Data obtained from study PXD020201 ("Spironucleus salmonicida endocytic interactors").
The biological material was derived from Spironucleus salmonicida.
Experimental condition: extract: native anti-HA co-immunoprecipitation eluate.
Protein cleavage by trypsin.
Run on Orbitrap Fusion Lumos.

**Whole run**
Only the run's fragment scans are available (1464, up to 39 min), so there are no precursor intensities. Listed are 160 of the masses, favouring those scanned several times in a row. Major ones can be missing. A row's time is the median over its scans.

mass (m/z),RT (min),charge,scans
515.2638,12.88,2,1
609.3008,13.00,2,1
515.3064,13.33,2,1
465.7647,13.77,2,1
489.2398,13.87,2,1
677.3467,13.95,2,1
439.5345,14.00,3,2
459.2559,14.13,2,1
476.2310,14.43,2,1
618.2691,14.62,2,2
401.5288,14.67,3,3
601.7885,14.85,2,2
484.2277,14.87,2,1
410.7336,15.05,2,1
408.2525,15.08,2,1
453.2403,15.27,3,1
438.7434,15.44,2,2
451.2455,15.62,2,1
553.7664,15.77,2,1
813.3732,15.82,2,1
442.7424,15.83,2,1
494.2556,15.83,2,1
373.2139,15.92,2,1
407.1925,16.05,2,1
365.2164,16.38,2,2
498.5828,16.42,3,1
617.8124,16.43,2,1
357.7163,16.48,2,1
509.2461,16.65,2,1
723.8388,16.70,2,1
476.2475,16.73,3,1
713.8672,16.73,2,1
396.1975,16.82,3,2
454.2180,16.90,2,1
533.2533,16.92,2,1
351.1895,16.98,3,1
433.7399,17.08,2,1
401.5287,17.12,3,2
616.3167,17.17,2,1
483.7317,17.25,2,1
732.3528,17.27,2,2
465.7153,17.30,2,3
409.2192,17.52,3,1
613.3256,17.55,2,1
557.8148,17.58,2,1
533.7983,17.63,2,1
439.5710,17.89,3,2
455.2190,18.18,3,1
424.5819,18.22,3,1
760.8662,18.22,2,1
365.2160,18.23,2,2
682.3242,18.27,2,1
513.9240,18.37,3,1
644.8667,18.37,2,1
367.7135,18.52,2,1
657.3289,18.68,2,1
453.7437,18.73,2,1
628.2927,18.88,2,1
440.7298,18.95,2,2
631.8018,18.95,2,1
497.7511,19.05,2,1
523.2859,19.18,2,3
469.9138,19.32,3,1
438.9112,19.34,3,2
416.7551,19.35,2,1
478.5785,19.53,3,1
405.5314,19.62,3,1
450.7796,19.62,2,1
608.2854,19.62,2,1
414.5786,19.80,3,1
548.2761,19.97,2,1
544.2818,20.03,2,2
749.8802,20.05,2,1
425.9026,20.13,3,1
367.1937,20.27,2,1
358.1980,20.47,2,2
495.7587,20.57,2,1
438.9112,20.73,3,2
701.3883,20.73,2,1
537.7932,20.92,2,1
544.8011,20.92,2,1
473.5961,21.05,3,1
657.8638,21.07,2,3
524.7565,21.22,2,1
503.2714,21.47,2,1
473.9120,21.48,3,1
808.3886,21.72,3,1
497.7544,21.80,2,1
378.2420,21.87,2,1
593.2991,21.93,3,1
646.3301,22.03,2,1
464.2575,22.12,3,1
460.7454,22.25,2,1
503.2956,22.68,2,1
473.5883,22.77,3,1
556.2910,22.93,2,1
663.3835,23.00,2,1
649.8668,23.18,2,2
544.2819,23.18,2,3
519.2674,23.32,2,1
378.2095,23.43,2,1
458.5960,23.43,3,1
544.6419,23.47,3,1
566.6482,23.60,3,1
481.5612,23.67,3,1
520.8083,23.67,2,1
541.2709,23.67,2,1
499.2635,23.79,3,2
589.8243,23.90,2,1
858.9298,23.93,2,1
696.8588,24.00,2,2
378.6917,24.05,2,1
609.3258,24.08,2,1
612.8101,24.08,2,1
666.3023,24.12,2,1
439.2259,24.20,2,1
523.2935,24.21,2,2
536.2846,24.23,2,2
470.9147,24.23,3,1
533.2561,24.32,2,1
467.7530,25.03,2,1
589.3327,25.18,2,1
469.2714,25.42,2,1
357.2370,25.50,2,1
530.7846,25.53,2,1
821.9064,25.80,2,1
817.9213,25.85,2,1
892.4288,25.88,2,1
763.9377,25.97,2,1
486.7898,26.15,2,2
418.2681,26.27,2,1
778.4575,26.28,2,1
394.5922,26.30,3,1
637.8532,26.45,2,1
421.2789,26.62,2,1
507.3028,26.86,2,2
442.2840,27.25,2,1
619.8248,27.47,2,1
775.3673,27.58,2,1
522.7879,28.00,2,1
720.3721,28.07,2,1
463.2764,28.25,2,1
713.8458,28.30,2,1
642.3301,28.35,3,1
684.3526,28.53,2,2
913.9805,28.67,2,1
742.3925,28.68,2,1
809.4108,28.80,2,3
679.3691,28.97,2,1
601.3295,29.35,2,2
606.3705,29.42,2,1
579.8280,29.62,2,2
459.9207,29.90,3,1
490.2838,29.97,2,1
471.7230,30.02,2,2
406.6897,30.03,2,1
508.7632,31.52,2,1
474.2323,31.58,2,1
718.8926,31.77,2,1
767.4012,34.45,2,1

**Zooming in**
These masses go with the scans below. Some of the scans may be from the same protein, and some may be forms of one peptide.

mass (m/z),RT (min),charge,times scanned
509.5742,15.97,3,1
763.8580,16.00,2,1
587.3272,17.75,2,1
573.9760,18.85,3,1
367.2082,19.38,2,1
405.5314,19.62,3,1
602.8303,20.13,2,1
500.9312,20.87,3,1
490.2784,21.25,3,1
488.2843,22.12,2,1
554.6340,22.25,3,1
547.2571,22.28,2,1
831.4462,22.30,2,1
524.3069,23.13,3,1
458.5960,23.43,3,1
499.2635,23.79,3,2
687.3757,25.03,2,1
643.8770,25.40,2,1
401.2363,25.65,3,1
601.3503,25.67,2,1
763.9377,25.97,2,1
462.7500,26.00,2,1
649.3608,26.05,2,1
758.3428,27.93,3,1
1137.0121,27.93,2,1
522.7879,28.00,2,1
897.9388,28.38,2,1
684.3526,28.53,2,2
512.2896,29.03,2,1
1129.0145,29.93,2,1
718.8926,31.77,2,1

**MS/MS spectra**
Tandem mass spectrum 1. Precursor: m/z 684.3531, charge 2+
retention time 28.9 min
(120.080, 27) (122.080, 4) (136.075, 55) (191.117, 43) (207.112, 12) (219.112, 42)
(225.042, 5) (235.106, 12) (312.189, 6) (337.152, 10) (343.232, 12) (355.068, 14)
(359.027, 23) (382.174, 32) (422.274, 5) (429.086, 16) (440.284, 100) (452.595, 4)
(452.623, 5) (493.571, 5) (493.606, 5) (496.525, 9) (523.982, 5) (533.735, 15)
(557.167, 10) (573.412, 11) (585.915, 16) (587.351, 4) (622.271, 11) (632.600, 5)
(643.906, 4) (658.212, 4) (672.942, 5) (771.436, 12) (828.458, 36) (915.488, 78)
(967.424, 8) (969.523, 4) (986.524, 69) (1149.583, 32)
Likeliest peptide: AFYASGSPFPPVK
How sure: 0.99
Could also be: none found
Source protein: Malate dehydrogenase (SS50377_19181, K7R1I6)
Marked peaks: 120.080 is immonium F, 136.075 is immonium Y, 191.117 is a2, 207.112 is internal YA-28, 219.112 is b2, 235.106 is internal YA, 343.232 is y3, 382.174 is b3, 422.274 is y4-18, 440.284 is y4, 587.351 is y5, 771.436 is y7, 828.458 is y8, 915.488 is y9, 986.524 is y10, 1149.583 is y11

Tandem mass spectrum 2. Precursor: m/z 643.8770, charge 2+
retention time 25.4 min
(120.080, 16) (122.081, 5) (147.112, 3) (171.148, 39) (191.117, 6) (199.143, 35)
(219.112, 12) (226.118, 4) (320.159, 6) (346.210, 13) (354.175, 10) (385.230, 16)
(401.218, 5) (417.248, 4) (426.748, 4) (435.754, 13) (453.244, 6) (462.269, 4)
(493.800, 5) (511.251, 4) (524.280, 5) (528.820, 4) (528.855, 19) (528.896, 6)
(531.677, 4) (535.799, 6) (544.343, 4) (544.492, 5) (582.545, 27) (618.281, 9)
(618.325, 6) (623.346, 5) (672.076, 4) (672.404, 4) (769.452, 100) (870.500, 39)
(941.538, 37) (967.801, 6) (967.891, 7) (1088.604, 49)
Likeliest peptide: VVFATPQQVAVK
How sure: 0.99
Could also be: none found
Source protein: Uncharacterized protein (SS50377_10138, V6M7T1)
Marked peaks: 120.080 is immonium F, 147.112 is y1, 171.148 is a2, 191.117 is internal FA-28, 199.143 is b2, 219.112 is internal FA, 226.118 is internal PQ, 320.159 is internal FAT, 346.210 is b3, 354.175 is internal PQQ, 385.230 is y7^2+, 417.248 is b4, 426.748 is y8-18^2+, 435.754 is y8^2+, 453.244 is internal PQQV, 462.269 is y9-18^2+, 524.280 is internal PQQVA, 535.799 is y10-18^2+, 544.343 is y5, 623.346 is internal PQQVAV, 672.404 is y6, 769.452 is y7, 870.500 is y8, 941.538 is y9, 1088.604 is y10

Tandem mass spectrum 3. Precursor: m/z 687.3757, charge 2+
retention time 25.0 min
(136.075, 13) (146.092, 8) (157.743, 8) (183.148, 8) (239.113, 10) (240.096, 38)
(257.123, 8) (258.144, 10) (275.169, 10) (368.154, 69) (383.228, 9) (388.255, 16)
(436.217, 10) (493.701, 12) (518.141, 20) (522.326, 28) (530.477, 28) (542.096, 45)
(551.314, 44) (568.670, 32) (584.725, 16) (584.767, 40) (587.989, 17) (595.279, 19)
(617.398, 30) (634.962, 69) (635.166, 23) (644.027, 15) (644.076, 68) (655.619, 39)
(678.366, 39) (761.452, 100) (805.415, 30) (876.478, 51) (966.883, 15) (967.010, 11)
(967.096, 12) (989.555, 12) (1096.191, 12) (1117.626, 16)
Likeliest peptide: QQQIDPIYLQK
How sure: 0.99
Could also be: none found
Source protein: Uncharacterized protein (SS50377_15024, V6LK56)
Marked peaks: 136.075 is immonium Y, 239.113 is b2-18, 240.096 is b2-17, 257.123 is b2, 258.144 is y2-17, 275.169 is y2, 368.154 is b3-17, 388.255 is y3, 551.314 is y4, 595.279 is b5-18, 678.366 is precursor-18^2+, 761.452 is y6, 805.415 is b7-18, 876.478 is y7, 989.555 is y8, 1117.626 is y9

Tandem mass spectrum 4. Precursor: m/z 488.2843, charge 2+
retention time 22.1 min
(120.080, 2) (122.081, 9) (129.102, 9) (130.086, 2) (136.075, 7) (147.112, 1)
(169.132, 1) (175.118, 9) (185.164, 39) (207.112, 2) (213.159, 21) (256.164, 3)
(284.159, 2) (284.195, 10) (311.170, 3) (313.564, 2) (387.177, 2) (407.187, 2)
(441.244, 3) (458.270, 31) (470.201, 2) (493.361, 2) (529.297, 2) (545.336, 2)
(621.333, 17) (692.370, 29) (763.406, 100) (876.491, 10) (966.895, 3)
Likeliest peptide: VLAAYPVSR
How sure: 0.98
Could also be: none found
Source protein: 4-alpha-glucanotransferase (SS50377_15424, V6LJL3)
Marked peaks: 136.075 is immonium Y, 175.118 is y1, 185.164 is a2, 213.159 is b2, 256.164 is internal LAA, 284.159 is internal PVS, 284.195 is b3, 311.170 is y5^2+, 441.244 is y4-17, 458.270 is y4, 621.333 is y5, 692.370 is y6, 763.406 is y7, 876.491 is y8

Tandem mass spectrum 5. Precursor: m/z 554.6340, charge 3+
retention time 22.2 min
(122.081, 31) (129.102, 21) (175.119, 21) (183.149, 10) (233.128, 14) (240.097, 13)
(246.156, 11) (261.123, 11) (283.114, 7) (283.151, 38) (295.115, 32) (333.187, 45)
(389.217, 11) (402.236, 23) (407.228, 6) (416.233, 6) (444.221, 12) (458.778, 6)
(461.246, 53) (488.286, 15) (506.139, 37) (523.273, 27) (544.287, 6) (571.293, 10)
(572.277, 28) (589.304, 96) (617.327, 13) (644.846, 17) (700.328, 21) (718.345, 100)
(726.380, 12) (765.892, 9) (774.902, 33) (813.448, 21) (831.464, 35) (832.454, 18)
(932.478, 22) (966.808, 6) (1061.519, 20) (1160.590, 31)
Likeliest peptide: LPYKVETIEQQSAR
How sure: 0.99
Could also be: none found
Source protein: Malate dehydrogenase (SS50377_19181, K7R1I6)
Marked peaks: 175.119 is y1, 183.149 is a2, 233.128 is internal PY-28, 246.156 is y2, 261.123 is internal PY, 333.187 is y3, 389.217 is internal PYK, 407.228 is b7-18^2+, 416.233 is b7^2+, 444.221 is y4-17, 461.246 is y4, 488.286 is internal PYKV, 571.293 is y5-18, 572.277 is y5-17, 589.304 is y5, 617.327 is internal PYKVE, 644.846 is y11^2+, 718.345 is y6, 726.380 is y12^2+, 765.892 is y13-18^2+, 774.902 is y13^2+, 813.448 is b7-18, 831.464 is b7, 932.478 is y8, 1061.519 is y9, 1160.590 is y10

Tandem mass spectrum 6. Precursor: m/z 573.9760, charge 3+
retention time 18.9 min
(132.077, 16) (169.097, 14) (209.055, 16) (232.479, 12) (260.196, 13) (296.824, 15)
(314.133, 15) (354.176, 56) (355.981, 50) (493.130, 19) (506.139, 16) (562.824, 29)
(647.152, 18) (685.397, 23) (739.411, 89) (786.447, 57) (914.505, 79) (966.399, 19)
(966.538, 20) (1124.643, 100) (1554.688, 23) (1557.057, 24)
Likeliest peptide: NQPAANPLQTSTPRPK
How sure: 0.90
Could also be: none found
Source protein: Uncharacterized protein (SS50377_10138, V6M7T1)
Marked peaks: 169.097 is internal PA, 354.176 is internal PAAN, 562.824 is y10^2+, 685.397 is y6, 739.411 is y14^2+, 786.447 is y7, 914.505 is y8, 1124.643 is y10

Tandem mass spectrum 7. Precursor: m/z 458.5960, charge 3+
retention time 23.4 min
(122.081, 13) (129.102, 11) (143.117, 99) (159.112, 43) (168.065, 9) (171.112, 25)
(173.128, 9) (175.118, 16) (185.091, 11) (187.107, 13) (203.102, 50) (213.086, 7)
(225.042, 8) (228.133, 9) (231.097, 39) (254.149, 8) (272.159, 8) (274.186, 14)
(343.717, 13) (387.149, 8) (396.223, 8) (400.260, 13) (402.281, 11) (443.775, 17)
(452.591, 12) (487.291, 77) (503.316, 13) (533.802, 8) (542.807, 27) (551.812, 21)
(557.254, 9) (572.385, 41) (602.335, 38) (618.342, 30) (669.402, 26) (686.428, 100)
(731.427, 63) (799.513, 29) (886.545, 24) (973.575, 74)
Likeliest peptide: GLTESSINLGKVR
How sure: 0.99
Could also be: none found
Source protein: Aminoacyl-histidine dipeptidase (SS50377_15464, V6LIP5)
Marked peaks: 143.117 is a2, 171.112 is b2, 175.118 is y1, 203.102 is internal TE-28, 213.086 is internal TE-18, 228.133 is internal IN, 231.097 is internal TE, 254.149 is b3-18, 272.159 is b3, 274.186 is y2, 343.717 is y6^2+, 400.260 is y7^2+, 402.281 is y3, 443.775 is y8^2+, 452.591 is precursor-18^3+, 487.291 is y9^2+, 542.807 is y10-18^2+, 551.812 is y10^2+, 557.254 is b6-18, 572.385 is y5, 602.335 is y11^2+, 669.402 is y6-17, 686.428 is y6, 799.513 is y7, 886.545 is y8, 973.575 is y9

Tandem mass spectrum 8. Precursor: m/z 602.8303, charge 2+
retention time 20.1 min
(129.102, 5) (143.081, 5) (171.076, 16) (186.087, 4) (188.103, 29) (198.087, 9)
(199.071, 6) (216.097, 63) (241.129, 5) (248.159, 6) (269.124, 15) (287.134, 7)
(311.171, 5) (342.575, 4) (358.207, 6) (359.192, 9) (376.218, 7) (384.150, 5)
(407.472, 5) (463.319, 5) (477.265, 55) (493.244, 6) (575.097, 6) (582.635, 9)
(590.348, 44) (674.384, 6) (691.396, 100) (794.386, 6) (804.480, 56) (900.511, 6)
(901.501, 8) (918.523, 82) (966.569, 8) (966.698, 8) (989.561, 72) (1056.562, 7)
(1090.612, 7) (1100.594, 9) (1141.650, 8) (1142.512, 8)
Likeliest peptide: NTANLTLTQTK
How sure: 0.99
Could also be: none found
Source protein: Uncharacterized protein (SS50377_12173, V6M3C0)
Marked peaks: 129.102 is y1-18, 186.087 is internal AN, 188.103 is a2, 198.087 is b2-18, 199.071 is b2-17, 216.097 is b2, 248.159 is y2, 269.124 is b3-18, 287.134 is b3, 358.207 is y3-18, 359.192 is y3-17, 376.218 is y3, 384.150 is b4-17, 477.265 is y4, 590.348 is y5, 691.396 is y6, 804.480 is y7, 900.511 is y8-18, 901.501 is y8-17, 918.523 is y8, 989.561 is y9, 1090.612 is y10

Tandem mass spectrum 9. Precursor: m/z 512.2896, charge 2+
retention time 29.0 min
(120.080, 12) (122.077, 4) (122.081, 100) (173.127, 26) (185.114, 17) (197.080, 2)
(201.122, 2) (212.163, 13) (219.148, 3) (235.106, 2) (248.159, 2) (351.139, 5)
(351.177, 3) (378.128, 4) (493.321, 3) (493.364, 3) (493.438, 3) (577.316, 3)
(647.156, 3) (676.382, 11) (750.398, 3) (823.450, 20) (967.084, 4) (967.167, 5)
Likeliest peptide: SLFVDTLTK
How sure: 0.98
Could also be: none found
Source protein: FYVE zinc finger domain-containing protein (SS50377_16305, V6LJV0)
Marked peaks: 120.080 is immonium F, 173.127 is a2, 201.122 is b2, 248.159 is y2, 577.316 is y5, 676.382 is y6, 823.450 is y7

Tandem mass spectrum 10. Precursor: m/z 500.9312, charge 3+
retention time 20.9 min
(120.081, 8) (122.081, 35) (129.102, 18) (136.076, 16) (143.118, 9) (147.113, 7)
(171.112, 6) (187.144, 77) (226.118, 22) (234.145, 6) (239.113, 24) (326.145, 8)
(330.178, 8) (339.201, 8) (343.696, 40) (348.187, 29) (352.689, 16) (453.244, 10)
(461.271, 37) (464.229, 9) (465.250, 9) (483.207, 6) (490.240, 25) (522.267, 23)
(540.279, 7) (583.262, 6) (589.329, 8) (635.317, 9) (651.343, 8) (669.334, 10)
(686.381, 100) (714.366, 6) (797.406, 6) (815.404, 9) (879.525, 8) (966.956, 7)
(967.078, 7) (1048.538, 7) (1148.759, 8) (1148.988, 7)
Likeliest peptide: TLTHSFQPQINSK
How sure: 0.99
Could also be: none found
Source protein: Uncharacterized protein (SS50377_10138, V6M7T1)
Marked peaks: 120.081 is immonium F, 129.102 is y1-18, 147.113 is y1, 187.144 is a2, 226.118 is internal QP, 234.145 is y2, 239.113 is internal TH, 326.145 is internal THS, 330.178 is y3-18, 339.201 is internal PQI, 343.696 is y6^2+, 348.187 is y3, 453.244 is b4, 461.271 is y4, 522.267 is b5-18, 540.279 is b5, 589.329 is y5, 635.317 is y11-17^2+, 669.334 is b6-18, 686.381 is y6, 815.404 is b7, 1048.538 is y9

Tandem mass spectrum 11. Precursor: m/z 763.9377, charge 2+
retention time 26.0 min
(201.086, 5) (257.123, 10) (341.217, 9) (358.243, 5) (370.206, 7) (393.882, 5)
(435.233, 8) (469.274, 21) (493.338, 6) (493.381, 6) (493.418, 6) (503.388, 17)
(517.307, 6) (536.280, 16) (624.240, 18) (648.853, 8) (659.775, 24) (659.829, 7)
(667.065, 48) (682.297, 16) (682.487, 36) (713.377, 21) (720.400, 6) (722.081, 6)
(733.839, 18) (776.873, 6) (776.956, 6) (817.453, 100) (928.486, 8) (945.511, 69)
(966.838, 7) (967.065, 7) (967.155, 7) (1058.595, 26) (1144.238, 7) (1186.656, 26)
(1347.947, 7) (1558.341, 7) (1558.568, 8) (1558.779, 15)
Likeliest peptide: IVQQIQPALTPYR
How sure: 0.99
Could also be: none found
Source protein: protein-tyrosine-phosphatase (SS50377_27785, A0A9P8LKF6)
Marked peaks: 257.123 is internal QQ, 341.217 is b3, 370.206 is internal QQI, 435.233 is y3, 469.274 is b4, 536.280 is y4, 648.853 is y11-18^2+, 720.400 is y6, 817.453 is y7, 928.486 is y8-17, 945.511 is y8, 1058.595 is y9, 1186.656 is y10

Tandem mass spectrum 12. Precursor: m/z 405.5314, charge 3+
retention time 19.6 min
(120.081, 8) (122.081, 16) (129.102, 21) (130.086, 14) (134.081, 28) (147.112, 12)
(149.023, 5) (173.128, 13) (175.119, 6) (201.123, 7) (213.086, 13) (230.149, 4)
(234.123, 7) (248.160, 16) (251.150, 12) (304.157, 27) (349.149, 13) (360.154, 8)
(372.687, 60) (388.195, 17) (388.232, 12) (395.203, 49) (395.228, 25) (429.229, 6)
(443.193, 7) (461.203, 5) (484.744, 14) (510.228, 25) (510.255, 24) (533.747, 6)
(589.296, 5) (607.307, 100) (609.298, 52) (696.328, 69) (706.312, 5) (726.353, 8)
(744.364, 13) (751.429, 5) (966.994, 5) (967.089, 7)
Likeliest peptide: NNELHPDFTK
How sure: 0.99
Could also be: none found
Source protein: Uncharacterized protein (SS50377_18381, V6LMY1)
Marked peaks: 120.081 is immonium F, 129.102 is y1-18, 130.086 is y1-17, 147.112 is y1, 213.086 is internal PD, 230.149 is y2-18, 248.160 is y2, 251.150 is internal LH, 304.157 is y5^2+, 360.154 is internal PDF, 372.687 is y6^2+, 395.228 is y3, 429.229 is y7^2+, 461.203 is internal PDFT, 484.744 is y8-18^2+, 510.255 is y4, 589.296 is y5-18, 607.307 is y5, 726.353 is y6-18, 744.364 is y6

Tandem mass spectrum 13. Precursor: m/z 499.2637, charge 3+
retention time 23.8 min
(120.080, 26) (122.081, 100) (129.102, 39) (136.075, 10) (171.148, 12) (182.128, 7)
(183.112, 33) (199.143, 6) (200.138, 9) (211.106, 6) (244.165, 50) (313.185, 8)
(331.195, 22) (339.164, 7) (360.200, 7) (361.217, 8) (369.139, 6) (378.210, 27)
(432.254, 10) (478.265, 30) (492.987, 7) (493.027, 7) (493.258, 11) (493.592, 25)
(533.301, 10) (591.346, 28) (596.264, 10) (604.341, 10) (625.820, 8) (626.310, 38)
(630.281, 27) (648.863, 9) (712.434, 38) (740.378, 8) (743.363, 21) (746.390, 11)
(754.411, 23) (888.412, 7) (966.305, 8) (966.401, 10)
Likeliest peptide: QVQEEKYLFSPK
How sure: 0.90
Could also be: none found
Source protein: Uncharacterized protein (SS50377_10138, V6M7T1)
Marked peaks: 120.080 is immonium F, 129.102 is y1-18, 136.075 is immonium Y, 200.138 is a2, 211.106 is b2-17, 244.165 is y2, 313.185 is y3-18, 331.195 is y3, 339.164 is b3-17, 478.265 is y4, 493.258 is precursor-18^3+, 493.592 is precursor-17^3+, 591.346 is y5, 596.264 is b5-18, 625.820 is y10-18^2+, 626.310 is y10-17^2+, 754.411 is y6, 888.412 is b7-17

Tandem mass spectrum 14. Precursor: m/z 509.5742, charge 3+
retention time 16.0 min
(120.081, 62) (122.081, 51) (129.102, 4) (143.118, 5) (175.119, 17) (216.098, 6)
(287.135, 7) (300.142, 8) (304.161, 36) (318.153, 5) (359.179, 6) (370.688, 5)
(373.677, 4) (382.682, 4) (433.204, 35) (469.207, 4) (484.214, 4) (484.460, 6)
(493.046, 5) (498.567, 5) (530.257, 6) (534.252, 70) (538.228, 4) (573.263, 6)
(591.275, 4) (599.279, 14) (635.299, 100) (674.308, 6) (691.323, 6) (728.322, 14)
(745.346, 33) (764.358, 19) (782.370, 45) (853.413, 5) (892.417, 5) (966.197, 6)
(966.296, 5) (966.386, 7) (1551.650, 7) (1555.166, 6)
Likeliest peptide: TNNKDTAFTTEER
How sure: 0.99
Could also be: none found
Source protein: Malate dehydrogenase (SS50377_19181, K7R1I6)
Marked peaks: 120.081 is immonium F, 175.119 is y1, 216.098 is b2, 287.135 is b5^2+, 304.161 is y2, 318.153 is y5^2+, 382.682 is y6-18^2+, 433.204 is y3, 534.252 is y4, 573.263 is b5, 635.299 is y5, 674.308 is b6, 728.322 is b7-17, 745.346 is b7, 764.358 is y6-18, 782.370 is y6, 853.413 is y7, 892.417 is b8

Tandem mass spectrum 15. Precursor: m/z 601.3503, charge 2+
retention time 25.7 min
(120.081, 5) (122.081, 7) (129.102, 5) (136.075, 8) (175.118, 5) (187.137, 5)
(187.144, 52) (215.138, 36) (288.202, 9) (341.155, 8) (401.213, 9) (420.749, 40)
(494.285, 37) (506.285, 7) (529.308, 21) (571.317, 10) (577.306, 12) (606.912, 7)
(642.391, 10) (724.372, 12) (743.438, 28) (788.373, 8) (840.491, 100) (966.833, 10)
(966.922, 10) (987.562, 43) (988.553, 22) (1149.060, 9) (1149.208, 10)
Likeliest peptide: TIFPTIKPER
How sure: 0.99
Could also be: none found
Source protein: 4-alpha-glucanotransferase (SS50377_15424, V6LJL3)
Marked peaks: 120.081 is immonium F, 175.118 is y1, 187.144 is a2, 215.138 is b2, 401.213 is y3, 420.749 is y7^2+, 494.285 is y8^2+, 529.308 is y4, 642.391 is y5, 743.438 is y6, 840.491 is y7, 987.562 is y8

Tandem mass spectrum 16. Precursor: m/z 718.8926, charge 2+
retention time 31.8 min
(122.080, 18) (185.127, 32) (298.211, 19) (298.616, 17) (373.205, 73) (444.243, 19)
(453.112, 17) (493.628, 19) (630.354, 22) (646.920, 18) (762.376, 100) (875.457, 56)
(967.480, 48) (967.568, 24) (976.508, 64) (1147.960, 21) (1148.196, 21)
Likeliest peptide: LALYTLGGGFAPEK
How sure: 0.99
Could also be: none found
Source protein: Malate dehydrogenase (SS50377_19181, K7R1I6)
Marked peaks: 185.127 is b2, 298.211 is b3, 373.205 is y3, 444.243 is y4, 762.376 is y8, 875.457 is y9, 976.508 is y10

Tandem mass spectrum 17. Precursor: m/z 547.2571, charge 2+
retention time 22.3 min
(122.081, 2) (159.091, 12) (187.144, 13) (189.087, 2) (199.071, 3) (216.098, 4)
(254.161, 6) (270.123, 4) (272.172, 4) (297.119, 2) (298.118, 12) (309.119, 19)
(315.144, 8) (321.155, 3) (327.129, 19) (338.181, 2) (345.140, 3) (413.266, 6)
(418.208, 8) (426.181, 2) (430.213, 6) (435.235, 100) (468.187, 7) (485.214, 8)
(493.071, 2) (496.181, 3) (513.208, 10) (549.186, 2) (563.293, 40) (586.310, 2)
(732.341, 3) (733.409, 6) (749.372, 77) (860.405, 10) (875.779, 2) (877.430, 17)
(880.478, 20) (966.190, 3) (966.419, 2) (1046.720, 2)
Likeliest peptide: ESQWQPRY
How sure: 0.98
Could also be: none found
Source protein: Malate dehydrogenase (SS50377_19181, K7R1I6)
Marked peaks: 159.091 is immonium W, 189.087 is a2, 199.071 is b2-18, 216.098 is internal SQ, 254.161 is internal PR, 315.144 is internal QW, 321.155 is y2-17, 327.129 is b3-18, 338.181 is y2, 345.140 is b3, 418.208 is y3-17, 435.235 is y3, 513.208 is b4-18, 563.293 is y4, 732.341 is y5-17, 749.372 is y5, 860.405 is y6-17, 877.430 is y6

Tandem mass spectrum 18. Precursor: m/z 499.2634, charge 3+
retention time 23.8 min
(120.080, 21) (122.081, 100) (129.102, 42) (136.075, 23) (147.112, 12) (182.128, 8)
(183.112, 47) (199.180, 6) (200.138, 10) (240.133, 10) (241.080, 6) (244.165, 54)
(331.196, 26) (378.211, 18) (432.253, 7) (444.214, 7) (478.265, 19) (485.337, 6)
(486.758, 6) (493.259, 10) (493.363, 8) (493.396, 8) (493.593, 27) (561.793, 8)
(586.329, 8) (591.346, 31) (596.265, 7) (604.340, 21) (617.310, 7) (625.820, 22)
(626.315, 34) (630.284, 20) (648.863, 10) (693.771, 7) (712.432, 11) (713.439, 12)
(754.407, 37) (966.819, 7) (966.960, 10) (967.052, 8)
Same precursor as scan 13 and at about the same time. Shared peaks include scan 13's y2, y3, y4, y5 and y6.
Likeliest peptide: QVQEEKYLFSPK
How sure: 0.98
Could also be: none found
Source protein: Uncharacterized protein (SS50377_10138, V6M7T1)
Marked peaks: 120.080 is immonium F, 129.102 is y1-18, 136.075 is immonium Y, 147.112 is y1, 200.138 is a2, 244.165 is y2, 331.196 is y3, 444.214 is b7-18^2+, 478.265 is y4, 493.259 is precursor-18^3+, 561.793 is y9-18^2+, 591.346 is y5, 596.265 is b5-18, 625.820 is y10-18^2+, 626.315 is y10-17^2+, 754.407 is y6

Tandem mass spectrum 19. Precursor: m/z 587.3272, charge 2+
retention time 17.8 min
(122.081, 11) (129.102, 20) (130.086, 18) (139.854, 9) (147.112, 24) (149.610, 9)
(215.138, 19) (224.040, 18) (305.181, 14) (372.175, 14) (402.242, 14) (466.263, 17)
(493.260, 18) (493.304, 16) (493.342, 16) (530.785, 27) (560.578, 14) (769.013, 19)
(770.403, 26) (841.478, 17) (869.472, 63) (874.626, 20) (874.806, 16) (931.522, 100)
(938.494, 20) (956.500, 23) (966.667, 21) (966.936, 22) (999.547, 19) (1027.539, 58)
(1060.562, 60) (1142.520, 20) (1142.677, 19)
Likeliest peptide: IEEIREVSAK
How sure: 0.95
Could also be: none found
Source protein: Malate dehydrogenase (SS50377_19181, K7R1I6)
Marked peaks: 129.102 is y1-18, 130.086 is y1-17, 147.112 is y1, 215.138 is a2, 305.181 is y3, 372.175 is b3, 466.263 is y8^2+, 530.785 is y9^2+, 770.403 is b6, 841.478 is a7, 869.472 is b7, 931.522 is y8, 938.494 is b8-18, 956.500 is b8, 999.547 is a9, 1027.539 is b9, 1060.562 is y9

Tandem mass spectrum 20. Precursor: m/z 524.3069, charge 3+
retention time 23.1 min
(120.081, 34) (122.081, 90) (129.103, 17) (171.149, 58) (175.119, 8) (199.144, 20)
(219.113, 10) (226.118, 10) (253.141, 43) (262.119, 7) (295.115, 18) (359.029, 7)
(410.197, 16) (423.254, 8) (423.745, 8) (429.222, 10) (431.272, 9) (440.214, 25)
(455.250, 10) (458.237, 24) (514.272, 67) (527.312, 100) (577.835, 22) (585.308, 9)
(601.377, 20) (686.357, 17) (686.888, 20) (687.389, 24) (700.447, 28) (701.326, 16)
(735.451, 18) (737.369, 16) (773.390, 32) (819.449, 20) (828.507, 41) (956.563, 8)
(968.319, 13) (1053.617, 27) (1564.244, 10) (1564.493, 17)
Compared with scan 2, this peptide measures about 284.16 Da heavier. Shared peaks include scan 2's b2. Shifted by that mass, divided by the ion's charge: that scan's y1 to 431.272 (y3 here), y5 to 828.507 (y7 here), y6 to 956.563 (y8 here), y7 to 1053.617 (y9 here), y7^2+ to 527.312 (y9^2+ here).
Likeliest peptide: VVFATPQQVAVKQR
How sure: 0.99
Could also be: none found
Source protein: Uncharacterized protein (SS50377_10138, V6M7T1)
Marked peaks: 120.081 is immonium F, 171.149 is a2, 175.119 is y1, 199.144 is b2, 219.113 is internal FA, 226.118 is internal PQ, 431.272 is y3, 527.312 is y9^2+, 577.835 is y10^2+, 601.377 is y5, 686.888 is y12^2+, 687.389 is y12^2+ M+1, 700.447 is y6, 828.507 is y7, 956.563 is y8, 1053.617 is y9

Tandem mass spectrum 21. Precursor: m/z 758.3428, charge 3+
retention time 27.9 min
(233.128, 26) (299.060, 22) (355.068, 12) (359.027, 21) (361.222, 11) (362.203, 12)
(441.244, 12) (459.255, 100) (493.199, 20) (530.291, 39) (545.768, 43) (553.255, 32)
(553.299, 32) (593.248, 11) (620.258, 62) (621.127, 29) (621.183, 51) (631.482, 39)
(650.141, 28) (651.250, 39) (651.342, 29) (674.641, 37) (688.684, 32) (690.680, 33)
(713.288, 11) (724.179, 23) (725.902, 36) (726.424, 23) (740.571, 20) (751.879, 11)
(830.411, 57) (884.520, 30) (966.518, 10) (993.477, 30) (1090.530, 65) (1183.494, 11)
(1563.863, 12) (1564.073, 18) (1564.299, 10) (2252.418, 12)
Likeliest peptide: LAGFTTSDM(ox)QDPYGGWAPNTK
How sure: 0.90
Could also be: none found
Source protein: Aminoacyl-histidine dipeptidase (SS50377_15464, V6LIP5)
Marked peaks: 362.203 is y3, 441.244 is y4-18, 459.255 is y4, 530.291 is y5, 545.768 is y10^2+, 830.411 is y8, 993.477 is y9, 1090.530 is y10, 1183.494 is b11

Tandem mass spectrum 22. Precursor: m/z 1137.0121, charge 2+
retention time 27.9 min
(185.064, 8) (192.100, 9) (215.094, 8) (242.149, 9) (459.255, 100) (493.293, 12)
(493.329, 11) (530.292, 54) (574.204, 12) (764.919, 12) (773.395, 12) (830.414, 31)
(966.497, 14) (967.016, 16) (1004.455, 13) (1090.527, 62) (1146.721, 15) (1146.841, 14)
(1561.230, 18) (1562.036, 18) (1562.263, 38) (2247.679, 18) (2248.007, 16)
Same neutral mass as scan 21, at another charge and at about the same time. Shared peaks include scan 21's y4, y5, y8 and y10.
Likeliest peptide: LAGFTTSDM(ox)QDPYGGWAPNTK
How sure: 0.90
Could also be: none found
Source protein: Aminoacyl-histidine dipeptidase (SS50377_15464, V6LIP5)
Marked peaks: 242.149 is b3, 459.255 is y4, 530.292 is y5, 773.395 is y7, 830.414 is y8, 1090.527 is y10

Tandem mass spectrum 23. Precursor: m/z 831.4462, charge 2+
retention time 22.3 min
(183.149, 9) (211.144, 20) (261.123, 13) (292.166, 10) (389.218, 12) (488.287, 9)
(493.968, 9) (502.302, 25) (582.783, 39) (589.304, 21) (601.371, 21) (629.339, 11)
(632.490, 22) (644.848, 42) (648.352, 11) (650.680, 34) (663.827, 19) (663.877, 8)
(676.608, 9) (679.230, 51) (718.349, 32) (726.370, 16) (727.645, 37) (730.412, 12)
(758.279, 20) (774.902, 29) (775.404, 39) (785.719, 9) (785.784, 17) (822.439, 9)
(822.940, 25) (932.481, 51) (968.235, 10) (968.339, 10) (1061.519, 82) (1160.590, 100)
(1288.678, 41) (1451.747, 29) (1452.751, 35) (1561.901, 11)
Same neutral mass as scan 5, at another charge and at about the same time. Shared peaks include that scan's y5, y6, y8, y9, y10, y11^2+, y12^2+ and y13^2+.
Likeliest peptide: LPYKVETIEQQSAR
How sure: 0.99
Could also be: none found
Source protein: Malate dehydrogenase (SS50377_19181, K7R1I6)
Marked peaks: 183.149 is a2, 211.144 is b2, 261.123 is internal PY, 292.166 is internal YK, 389.218 is internal PYK, 488.287 is internal PYKV, 502.302 is b4, 589.304 is y5, 601.371 is b5, 644.848 is y11^2+, 718.349 is y6, 726.370 is y12^2+, 730.412 is b6, 774.902 is y13^2+, 775.404 is y13^2+ M+1, 822.439 is precursor-18^2+, 822.940 is precursor-17^2+, 932.481 is y8, 1061.519 is y9, 1160.590 is y10, 1288.678 is y11, 1451.747 is y12, 1452.751 is y12 M+1

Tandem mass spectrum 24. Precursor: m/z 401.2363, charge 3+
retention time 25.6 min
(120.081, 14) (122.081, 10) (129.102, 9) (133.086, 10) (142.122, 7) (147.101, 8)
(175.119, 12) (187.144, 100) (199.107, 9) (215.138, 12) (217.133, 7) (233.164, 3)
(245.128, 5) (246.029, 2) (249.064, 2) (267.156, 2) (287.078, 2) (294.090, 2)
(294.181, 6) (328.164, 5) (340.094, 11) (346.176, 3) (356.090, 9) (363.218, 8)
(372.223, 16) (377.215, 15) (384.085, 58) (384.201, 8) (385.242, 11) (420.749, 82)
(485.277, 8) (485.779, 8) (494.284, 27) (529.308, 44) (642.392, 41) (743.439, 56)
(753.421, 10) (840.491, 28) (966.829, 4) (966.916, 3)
Same neutral mass as scan 15, at another charge and at about the same time. Recurring here: scan 15's b2, y1, y4, y5, y6, y7, y7^2+ and y8^2+.
Likeliest peptide: TIFPTIKPER
How sure: 0.99
Could also be: none found
Source protein: 4-alpha-glucanotransferase (SS50377_15424, V6LJL3)
Marked peaks: 120.081 is immonium F, 175.119 is y1, 187.144 is a2, 199.107 is internal PT, 215.138 is b2, 217.133 is internal FP-28, 245.128 is internal FP, 328.164 is internal FPT-18, 346.176 is internal FPT, 363.218 is y6-18^2+, 372.223 is y6^2+, 420.749 is y7^2+, 485.277 is y8-18^2+, 485.779 is y8-18^2+ M+1, 494.284 is y8^2+, 529.308 is y4, 642.392 is y5, 743.439 is y6, 840.491 is y7

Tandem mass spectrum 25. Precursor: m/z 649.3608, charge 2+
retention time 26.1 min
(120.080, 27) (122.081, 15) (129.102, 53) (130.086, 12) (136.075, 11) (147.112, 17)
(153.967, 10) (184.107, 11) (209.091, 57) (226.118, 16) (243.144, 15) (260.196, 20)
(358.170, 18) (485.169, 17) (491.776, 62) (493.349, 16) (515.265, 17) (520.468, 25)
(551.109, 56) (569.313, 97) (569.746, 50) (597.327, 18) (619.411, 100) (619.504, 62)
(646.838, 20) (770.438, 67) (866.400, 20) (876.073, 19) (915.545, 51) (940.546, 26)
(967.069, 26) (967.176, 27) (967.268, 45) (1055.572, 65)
Likeliest peptide: NKDAVYYAIIK
How sure: 0.95
Could also be: none found
Source protein: Malate dehydrogenase (SS50377_19181, K7R1I6)
Marked peaks: 129.102 is y1-18, 130.086 is y1-17, 136.075 is immonium Y, 147.112 is y1, 226.118 is b2-17, 243.144 is b2, 260.196 is y2, 358.170 is b3, 770.438 is y6, 940.546 is y8, 1055.572 is y9

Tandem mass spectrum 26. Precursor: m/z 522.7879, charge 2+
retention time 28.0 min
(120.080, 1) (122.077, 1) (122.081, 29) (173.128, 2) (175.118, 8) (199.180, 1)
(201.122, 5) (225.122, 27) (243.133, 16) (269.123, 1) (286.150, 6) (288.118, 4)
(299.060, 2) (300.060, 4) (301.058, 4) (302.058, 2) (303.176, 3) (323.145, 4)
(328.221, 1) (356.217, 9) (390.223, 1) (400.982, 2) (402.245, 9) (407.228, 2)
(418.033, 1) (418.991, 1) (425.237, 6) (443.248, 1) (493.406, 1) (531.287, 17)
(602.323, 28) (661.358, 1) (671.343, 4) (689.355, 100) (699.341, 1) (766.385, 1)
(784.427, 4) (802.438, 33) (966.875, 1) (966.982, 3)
Likeliest peptide: (ac)-SILSAEVQR
How sure: 0.99
Could also be: none found
Source protein: FYVE zinc finger domain-containing protein (SS50377_16305, V6LJV0)
Marked peaks: 173.128 is internal LS-28, 175.118 is y1, 201.122 is internal LS, 225.122 is b2-18, 243.133 is b2, 286.150 is y2-17, 288.118 is internal SAE, 303.176 is y2, 328.221 is a3, 356.217 is b3, 402.245 is y3, 425.237 is b4-18, 443.248 is b4, 531.287 is y4, 602.323 is y5, 671.343 is y6-18, 689.355 is y6, 784.427 is y7-18, 802.438 is y7

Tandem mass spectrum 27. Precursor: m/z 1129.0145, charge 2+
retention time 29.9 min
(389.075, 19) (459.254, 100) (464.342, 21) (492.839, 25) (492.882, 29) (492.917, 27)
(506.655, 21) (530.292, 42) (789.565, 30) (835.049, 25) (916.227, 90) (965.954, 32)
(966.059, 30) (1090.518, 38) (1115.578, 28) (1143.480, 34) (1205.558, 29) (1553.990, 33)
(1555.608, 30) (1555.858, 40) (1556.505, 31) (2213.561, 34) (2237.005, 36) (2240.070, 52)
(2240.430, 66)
Relative to scan 21, the neutral mass is about 15.99 Da lighter. Shared peaks include scan 21's y4, y5 and y10.
Likeliest peptide: LAGFTTSDMQDPYGGWAPNTK
How sure: 0.60
Could also be: none found
Source protein: Aminoacyl-histidine dipeptidase (SS50377_15464, V6LIP5), if the peptide is right
Marked peaks: 459.254 is y4, 530.292 is y5, 1090.518 is y10, 1205.558 is y11

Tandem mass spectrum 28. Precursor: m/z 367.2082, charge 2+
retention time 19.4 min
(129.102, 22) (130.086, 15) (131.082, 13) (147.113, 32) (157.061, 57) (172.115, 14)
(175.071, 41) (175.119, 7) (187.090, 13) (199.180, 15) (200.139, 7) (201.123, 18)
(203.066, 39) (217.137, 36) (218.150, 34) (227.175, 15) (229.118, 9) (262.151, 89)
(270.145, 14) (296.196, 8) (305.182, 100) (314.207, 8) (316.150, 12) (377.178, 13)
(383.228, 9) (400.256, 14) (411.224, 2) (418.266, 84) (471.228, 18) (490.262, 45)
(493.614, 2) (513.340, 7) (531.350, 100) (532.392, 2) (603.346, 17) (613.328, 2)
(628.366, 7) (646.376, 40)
Likeliest peptide: SDLLSAK
How sure: 0.99
Could also be: none found
Source protein: Aminoacyl-histidine dipeptidase (SS50377_15464, V6LIP5)
Marked peaks: 129.102 is y1-18, 130.086 is y1-17, 147.113 is y1, 175.071 is a2, 199.180 is internal LL-28, 200.139 is y2-18, 201.123 is y2-17, 203.066 is b2, 218.150 is y2, 227.175 is internal LL, 229.118 is internal DL, 296.196 is internal LLS-18, 305.182 is y3, 314.207 is internal LLS, 316.150 is b3, 400.256 is y4-18, 411.224 is b4-18, 418.266 is y4, 513.340 is y5-18, 531.350 is y5, 628.366 is y6-18, 646.376 is y6

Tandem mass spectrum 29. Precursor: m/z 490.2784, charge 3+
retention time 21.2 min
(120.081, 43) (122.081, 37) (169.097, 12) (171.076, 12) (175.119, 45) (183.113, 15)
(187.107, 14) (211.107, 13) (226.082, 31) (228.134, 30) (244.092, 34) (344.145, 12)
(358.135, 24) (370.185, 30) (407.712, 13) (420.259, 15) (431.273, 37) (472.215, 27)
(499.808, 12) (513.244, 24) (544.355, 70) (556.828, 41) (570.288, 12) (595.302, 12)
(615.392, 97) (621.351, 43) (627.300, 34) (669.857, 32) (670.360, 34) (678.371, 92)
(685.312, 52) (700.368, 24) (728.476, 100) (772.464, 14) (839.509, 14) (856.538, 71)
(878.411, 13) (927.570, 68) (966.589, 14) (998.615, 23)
Likeliest peptide: INENAAQLALQKR
How sure: 0.99
Could also be: none found
Source protein: Uncharacterized protein (SS50377_10138, V6M7T1)
Marked peaks: 175.119 is y1, 211.107 is b2-17, 226.082 is internal NE-18, 228.134 is b2, 244.092 is internal NE, 358.135 is internal NEN, 420.259 is y7-17^2+, 431.273 is y3, 499.808 is y9^2+, 544.355 is y4, 556.828 is y10^2+, 615.392 is y5, 621.351 is y11^2+, 669.857 is y12-17^2+, 670.360 is y12-17^2+ M+1, 678.371 is y12^2+, 728.476 is y6, 839.509 is y7-17, 856.538 is y7, 927.570 is y8, 998.615 is y9

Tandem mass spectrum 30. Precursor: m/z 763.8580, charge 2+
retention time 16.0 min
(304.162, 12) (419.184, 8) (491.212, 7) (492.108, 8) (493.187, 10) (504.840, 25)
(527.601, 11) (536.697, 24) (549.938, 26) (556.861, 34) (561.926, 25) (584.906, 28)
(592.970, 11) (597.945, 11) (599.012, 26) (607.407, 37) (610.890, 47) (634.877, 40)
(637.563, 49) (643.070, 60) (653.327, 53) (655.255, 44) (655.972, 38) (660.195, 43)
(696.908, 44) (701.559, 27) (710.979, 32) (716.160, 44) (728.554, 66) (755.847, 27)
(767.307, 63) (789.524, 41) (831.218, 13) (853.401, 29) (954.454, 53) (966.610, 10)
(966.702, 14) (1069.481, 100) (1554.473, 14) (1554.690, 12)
Likeliest peptide: TNNKDTAFTTEER
How sure: 0.90
Could also be: none found
Source protein: Malate dehydrogenase (SS50377_19181, K7R1I6)
Marked peaks: 304.162 is y2, 853.401 is y7, 954.454 is y8, 1069.481 is y9

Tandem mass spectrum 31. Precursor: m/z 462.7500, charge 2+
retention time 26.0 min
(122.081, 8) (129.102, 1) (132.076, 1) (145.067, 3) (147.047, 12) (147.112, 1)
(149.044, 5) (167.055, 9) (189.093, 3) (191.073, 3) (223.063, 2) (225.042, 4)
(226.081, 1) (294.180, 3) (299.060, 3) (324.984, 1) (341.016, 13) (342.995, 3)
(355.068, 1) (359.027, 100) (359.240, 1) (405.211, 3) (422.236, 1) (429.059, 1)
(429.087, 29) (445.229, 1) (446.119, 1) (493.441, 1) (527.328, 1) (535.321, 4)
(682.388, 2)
Likeliest peptide: NQFIQFK
How sure: 0.90
Could also be: none found
Source protein: 4-alpha-glucanotransferase (SS50377_15424, V6LJL3)
Marked peaks: 129.102 is y1-18, 147.112 is y1, 226.081 is b2-17, 294.180 is y2, 405.211 is y3-17, 422.236 is y3, 535.321 is y4, 682.388 is y5

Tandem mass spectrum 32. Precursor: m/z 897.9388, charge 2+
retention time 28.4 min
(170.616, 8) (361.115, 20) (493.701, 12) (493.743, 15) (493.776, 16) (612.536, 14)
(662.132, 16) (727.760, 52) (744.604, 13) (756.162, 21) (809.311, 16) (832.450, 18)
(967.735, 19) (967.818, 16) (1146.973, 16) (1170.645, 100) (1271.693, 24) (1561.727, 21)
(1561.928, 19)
Likeliest peptide: DMNYTPQIIVATDGTR
How sure: 0.90
Could also be: none found
Source protein: Malate dehydrogenase (SS50377_19181, K7R1I6)
Marked peaks: 361.115 is b3, 832.450 is y8, 1170.645 is y11, 1271.693 is y12

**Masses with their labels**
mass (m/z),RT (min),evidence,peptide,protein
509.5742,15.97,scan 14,TNNKDTAFTTEER,Malate dehydrogenase (K7R1I6)
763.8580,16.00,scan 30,TNNKDTAFTTEER,Malate dehydrogenase (K7R1I6)
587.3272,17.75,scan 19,IEEIREVSAK,Malate dehydrogenase (K7R1I6)
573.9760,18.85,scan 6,NQPAANPLQTSTPRPK,Uncharacterized protein (V6M7T1)
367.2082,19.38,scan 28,SDLLSAK,Aminoacyl-histidine dipeptidase (V6LIP5)
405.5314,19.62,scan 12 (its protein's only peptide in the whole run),NNELHPDFTK,Uncharacterized protein (V6LMY1) (rests on one peptide)
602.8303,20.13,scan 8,NTANLTLTQTK,Uncharacterized protein (V6M3C0)
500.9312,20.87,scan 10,TLTHSFQPQINSK,Uncharacterized protein (V6M7T1)
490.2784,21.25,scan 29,INENAAQLALQKR,Uncharacterized protein (V6M7T1)
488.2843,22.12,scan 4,VLAAYPVSR,4-alpha-glucanotransferase (V6LJL3)
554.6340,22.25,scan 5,LPYKVETIEQQSAR,Malate dehydrogenase (K7R1I6)
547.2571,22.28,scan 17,ESQWQPRY,Malate dehydrogenase (K7R1I6)
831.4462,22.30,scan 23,LPYKVETIEQQSAR,Malate dehydrogenase (K7R1I6)
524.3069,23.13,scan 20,VVFATPQQVAVKQR,Uncharacterized protein (V6M7T1)
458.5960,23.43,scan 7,GLTESSINLGKVR,Aminoacyl-histidine dipeptidase (V6LIP5)
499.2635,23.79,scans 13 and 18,QVQEEKYLFSPK,Uncharacterized protein (V6M7T1)
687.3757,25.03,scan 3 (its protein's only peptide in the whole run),QQQIDPIYLQK,Uncharacterized protein (V6LK56) (rests on one peptide)
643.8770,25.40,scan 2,VVFATPQQVAVK,Uncharacterized protein (V6M7T1)
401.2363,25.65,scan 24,TIFPTIKPER,4-alpha-glucanotransferase (V6LJL3)
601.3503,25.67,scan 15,TIFPTIKPER,4-alpha-glucanotransferase (V6LJL3)
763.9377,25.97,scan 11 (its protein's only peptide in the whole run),IVQQIQPALTPYR,protein-tyrosine-phosphatase (A0A9P8LKF6) (rests on one peptide)
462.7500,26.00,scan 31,NQFIQFK,4-alpha-glucanotransferase (V6LJL3)
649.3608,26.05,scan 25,NKDAVYYAIIK,Malate dehydrogenase (K7R1I6)
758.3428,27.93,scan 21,LAGFTTSDM(ox)QDPYGGWAPNTK,Aminoacyl-histidine dipeptidase (V6LIP5)
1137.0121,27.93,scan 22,LAGFTTSDM(ox)QDPYGGWAPNTK,Aminoacyl-histidine dipeptidase (V6LIP5)
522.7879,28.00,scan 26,(ac)-SILSAEVQR,FYVE zinc finger domain-containing protein (V6LJV0)
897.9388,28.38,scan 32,DMNYTPQIIVATDGTR,Malate dehydrogenase (K7R1I6)
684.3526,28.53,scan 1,AFYASGSPFPPVK,Malate dehydrogenase (K7R1I6)
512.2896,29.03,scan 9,SLFVDTLTK,FYVE zinc finger domain-containing protein (V6LJV0)
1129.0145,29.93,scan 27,LAGFTTSDMQDPYGGWAPNTK (uncertain),"Aminoacyl-histidine dipeptidase (V6LIP5), if the peptide is right"
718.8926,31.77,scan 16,LALYTLGGGFAPEK,Malate dehydrogenase (K7R1I6)

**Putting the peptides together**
- Scans 1, 5, 14, 16, 17, 19, 23, 25, 30 and 32: 8 peptides of Malate dehydrogenase (SS50377_19181, K7R1I6). These scans cover residues 7-19, 28-41, 124-139, 158-171, 200-210, 428-440, 503-512 and 544-551 of its 551 residues.
- Scans 2, 6, 10, 13, 18, 20 and 29: 6 peptides of Uncharacterized protein (SS50377_10138, V6M7T1). These scans cover residues 124-137, 167-178, 289-301, 337-349 and 362-377 of its 434 residues.
- Scans 4, 15, 24 and 31: 3 peptides of 4-alpha-glucanotransferase (SS50377_15424, V6LJL3). These scans cover residues 101-110, 130-138 and 171-177 of its 548 residues.
- Scans 7, 21, 22 and 28: 3 peptides of Aminoacyl-histidine dipeptidase (SS50377_15464, V6LIP5). These scans cover residues 161-167, 346-358 and 394-414 of its 497 residues. Scan 27 may belong here too.
- Scans 9 and 26: 2 peptides of FYVE zinc finger domain-containing protein (SS50377_16305, V6LJV0). These scans cover residues 2-10 and 455-463 of its 502 residues.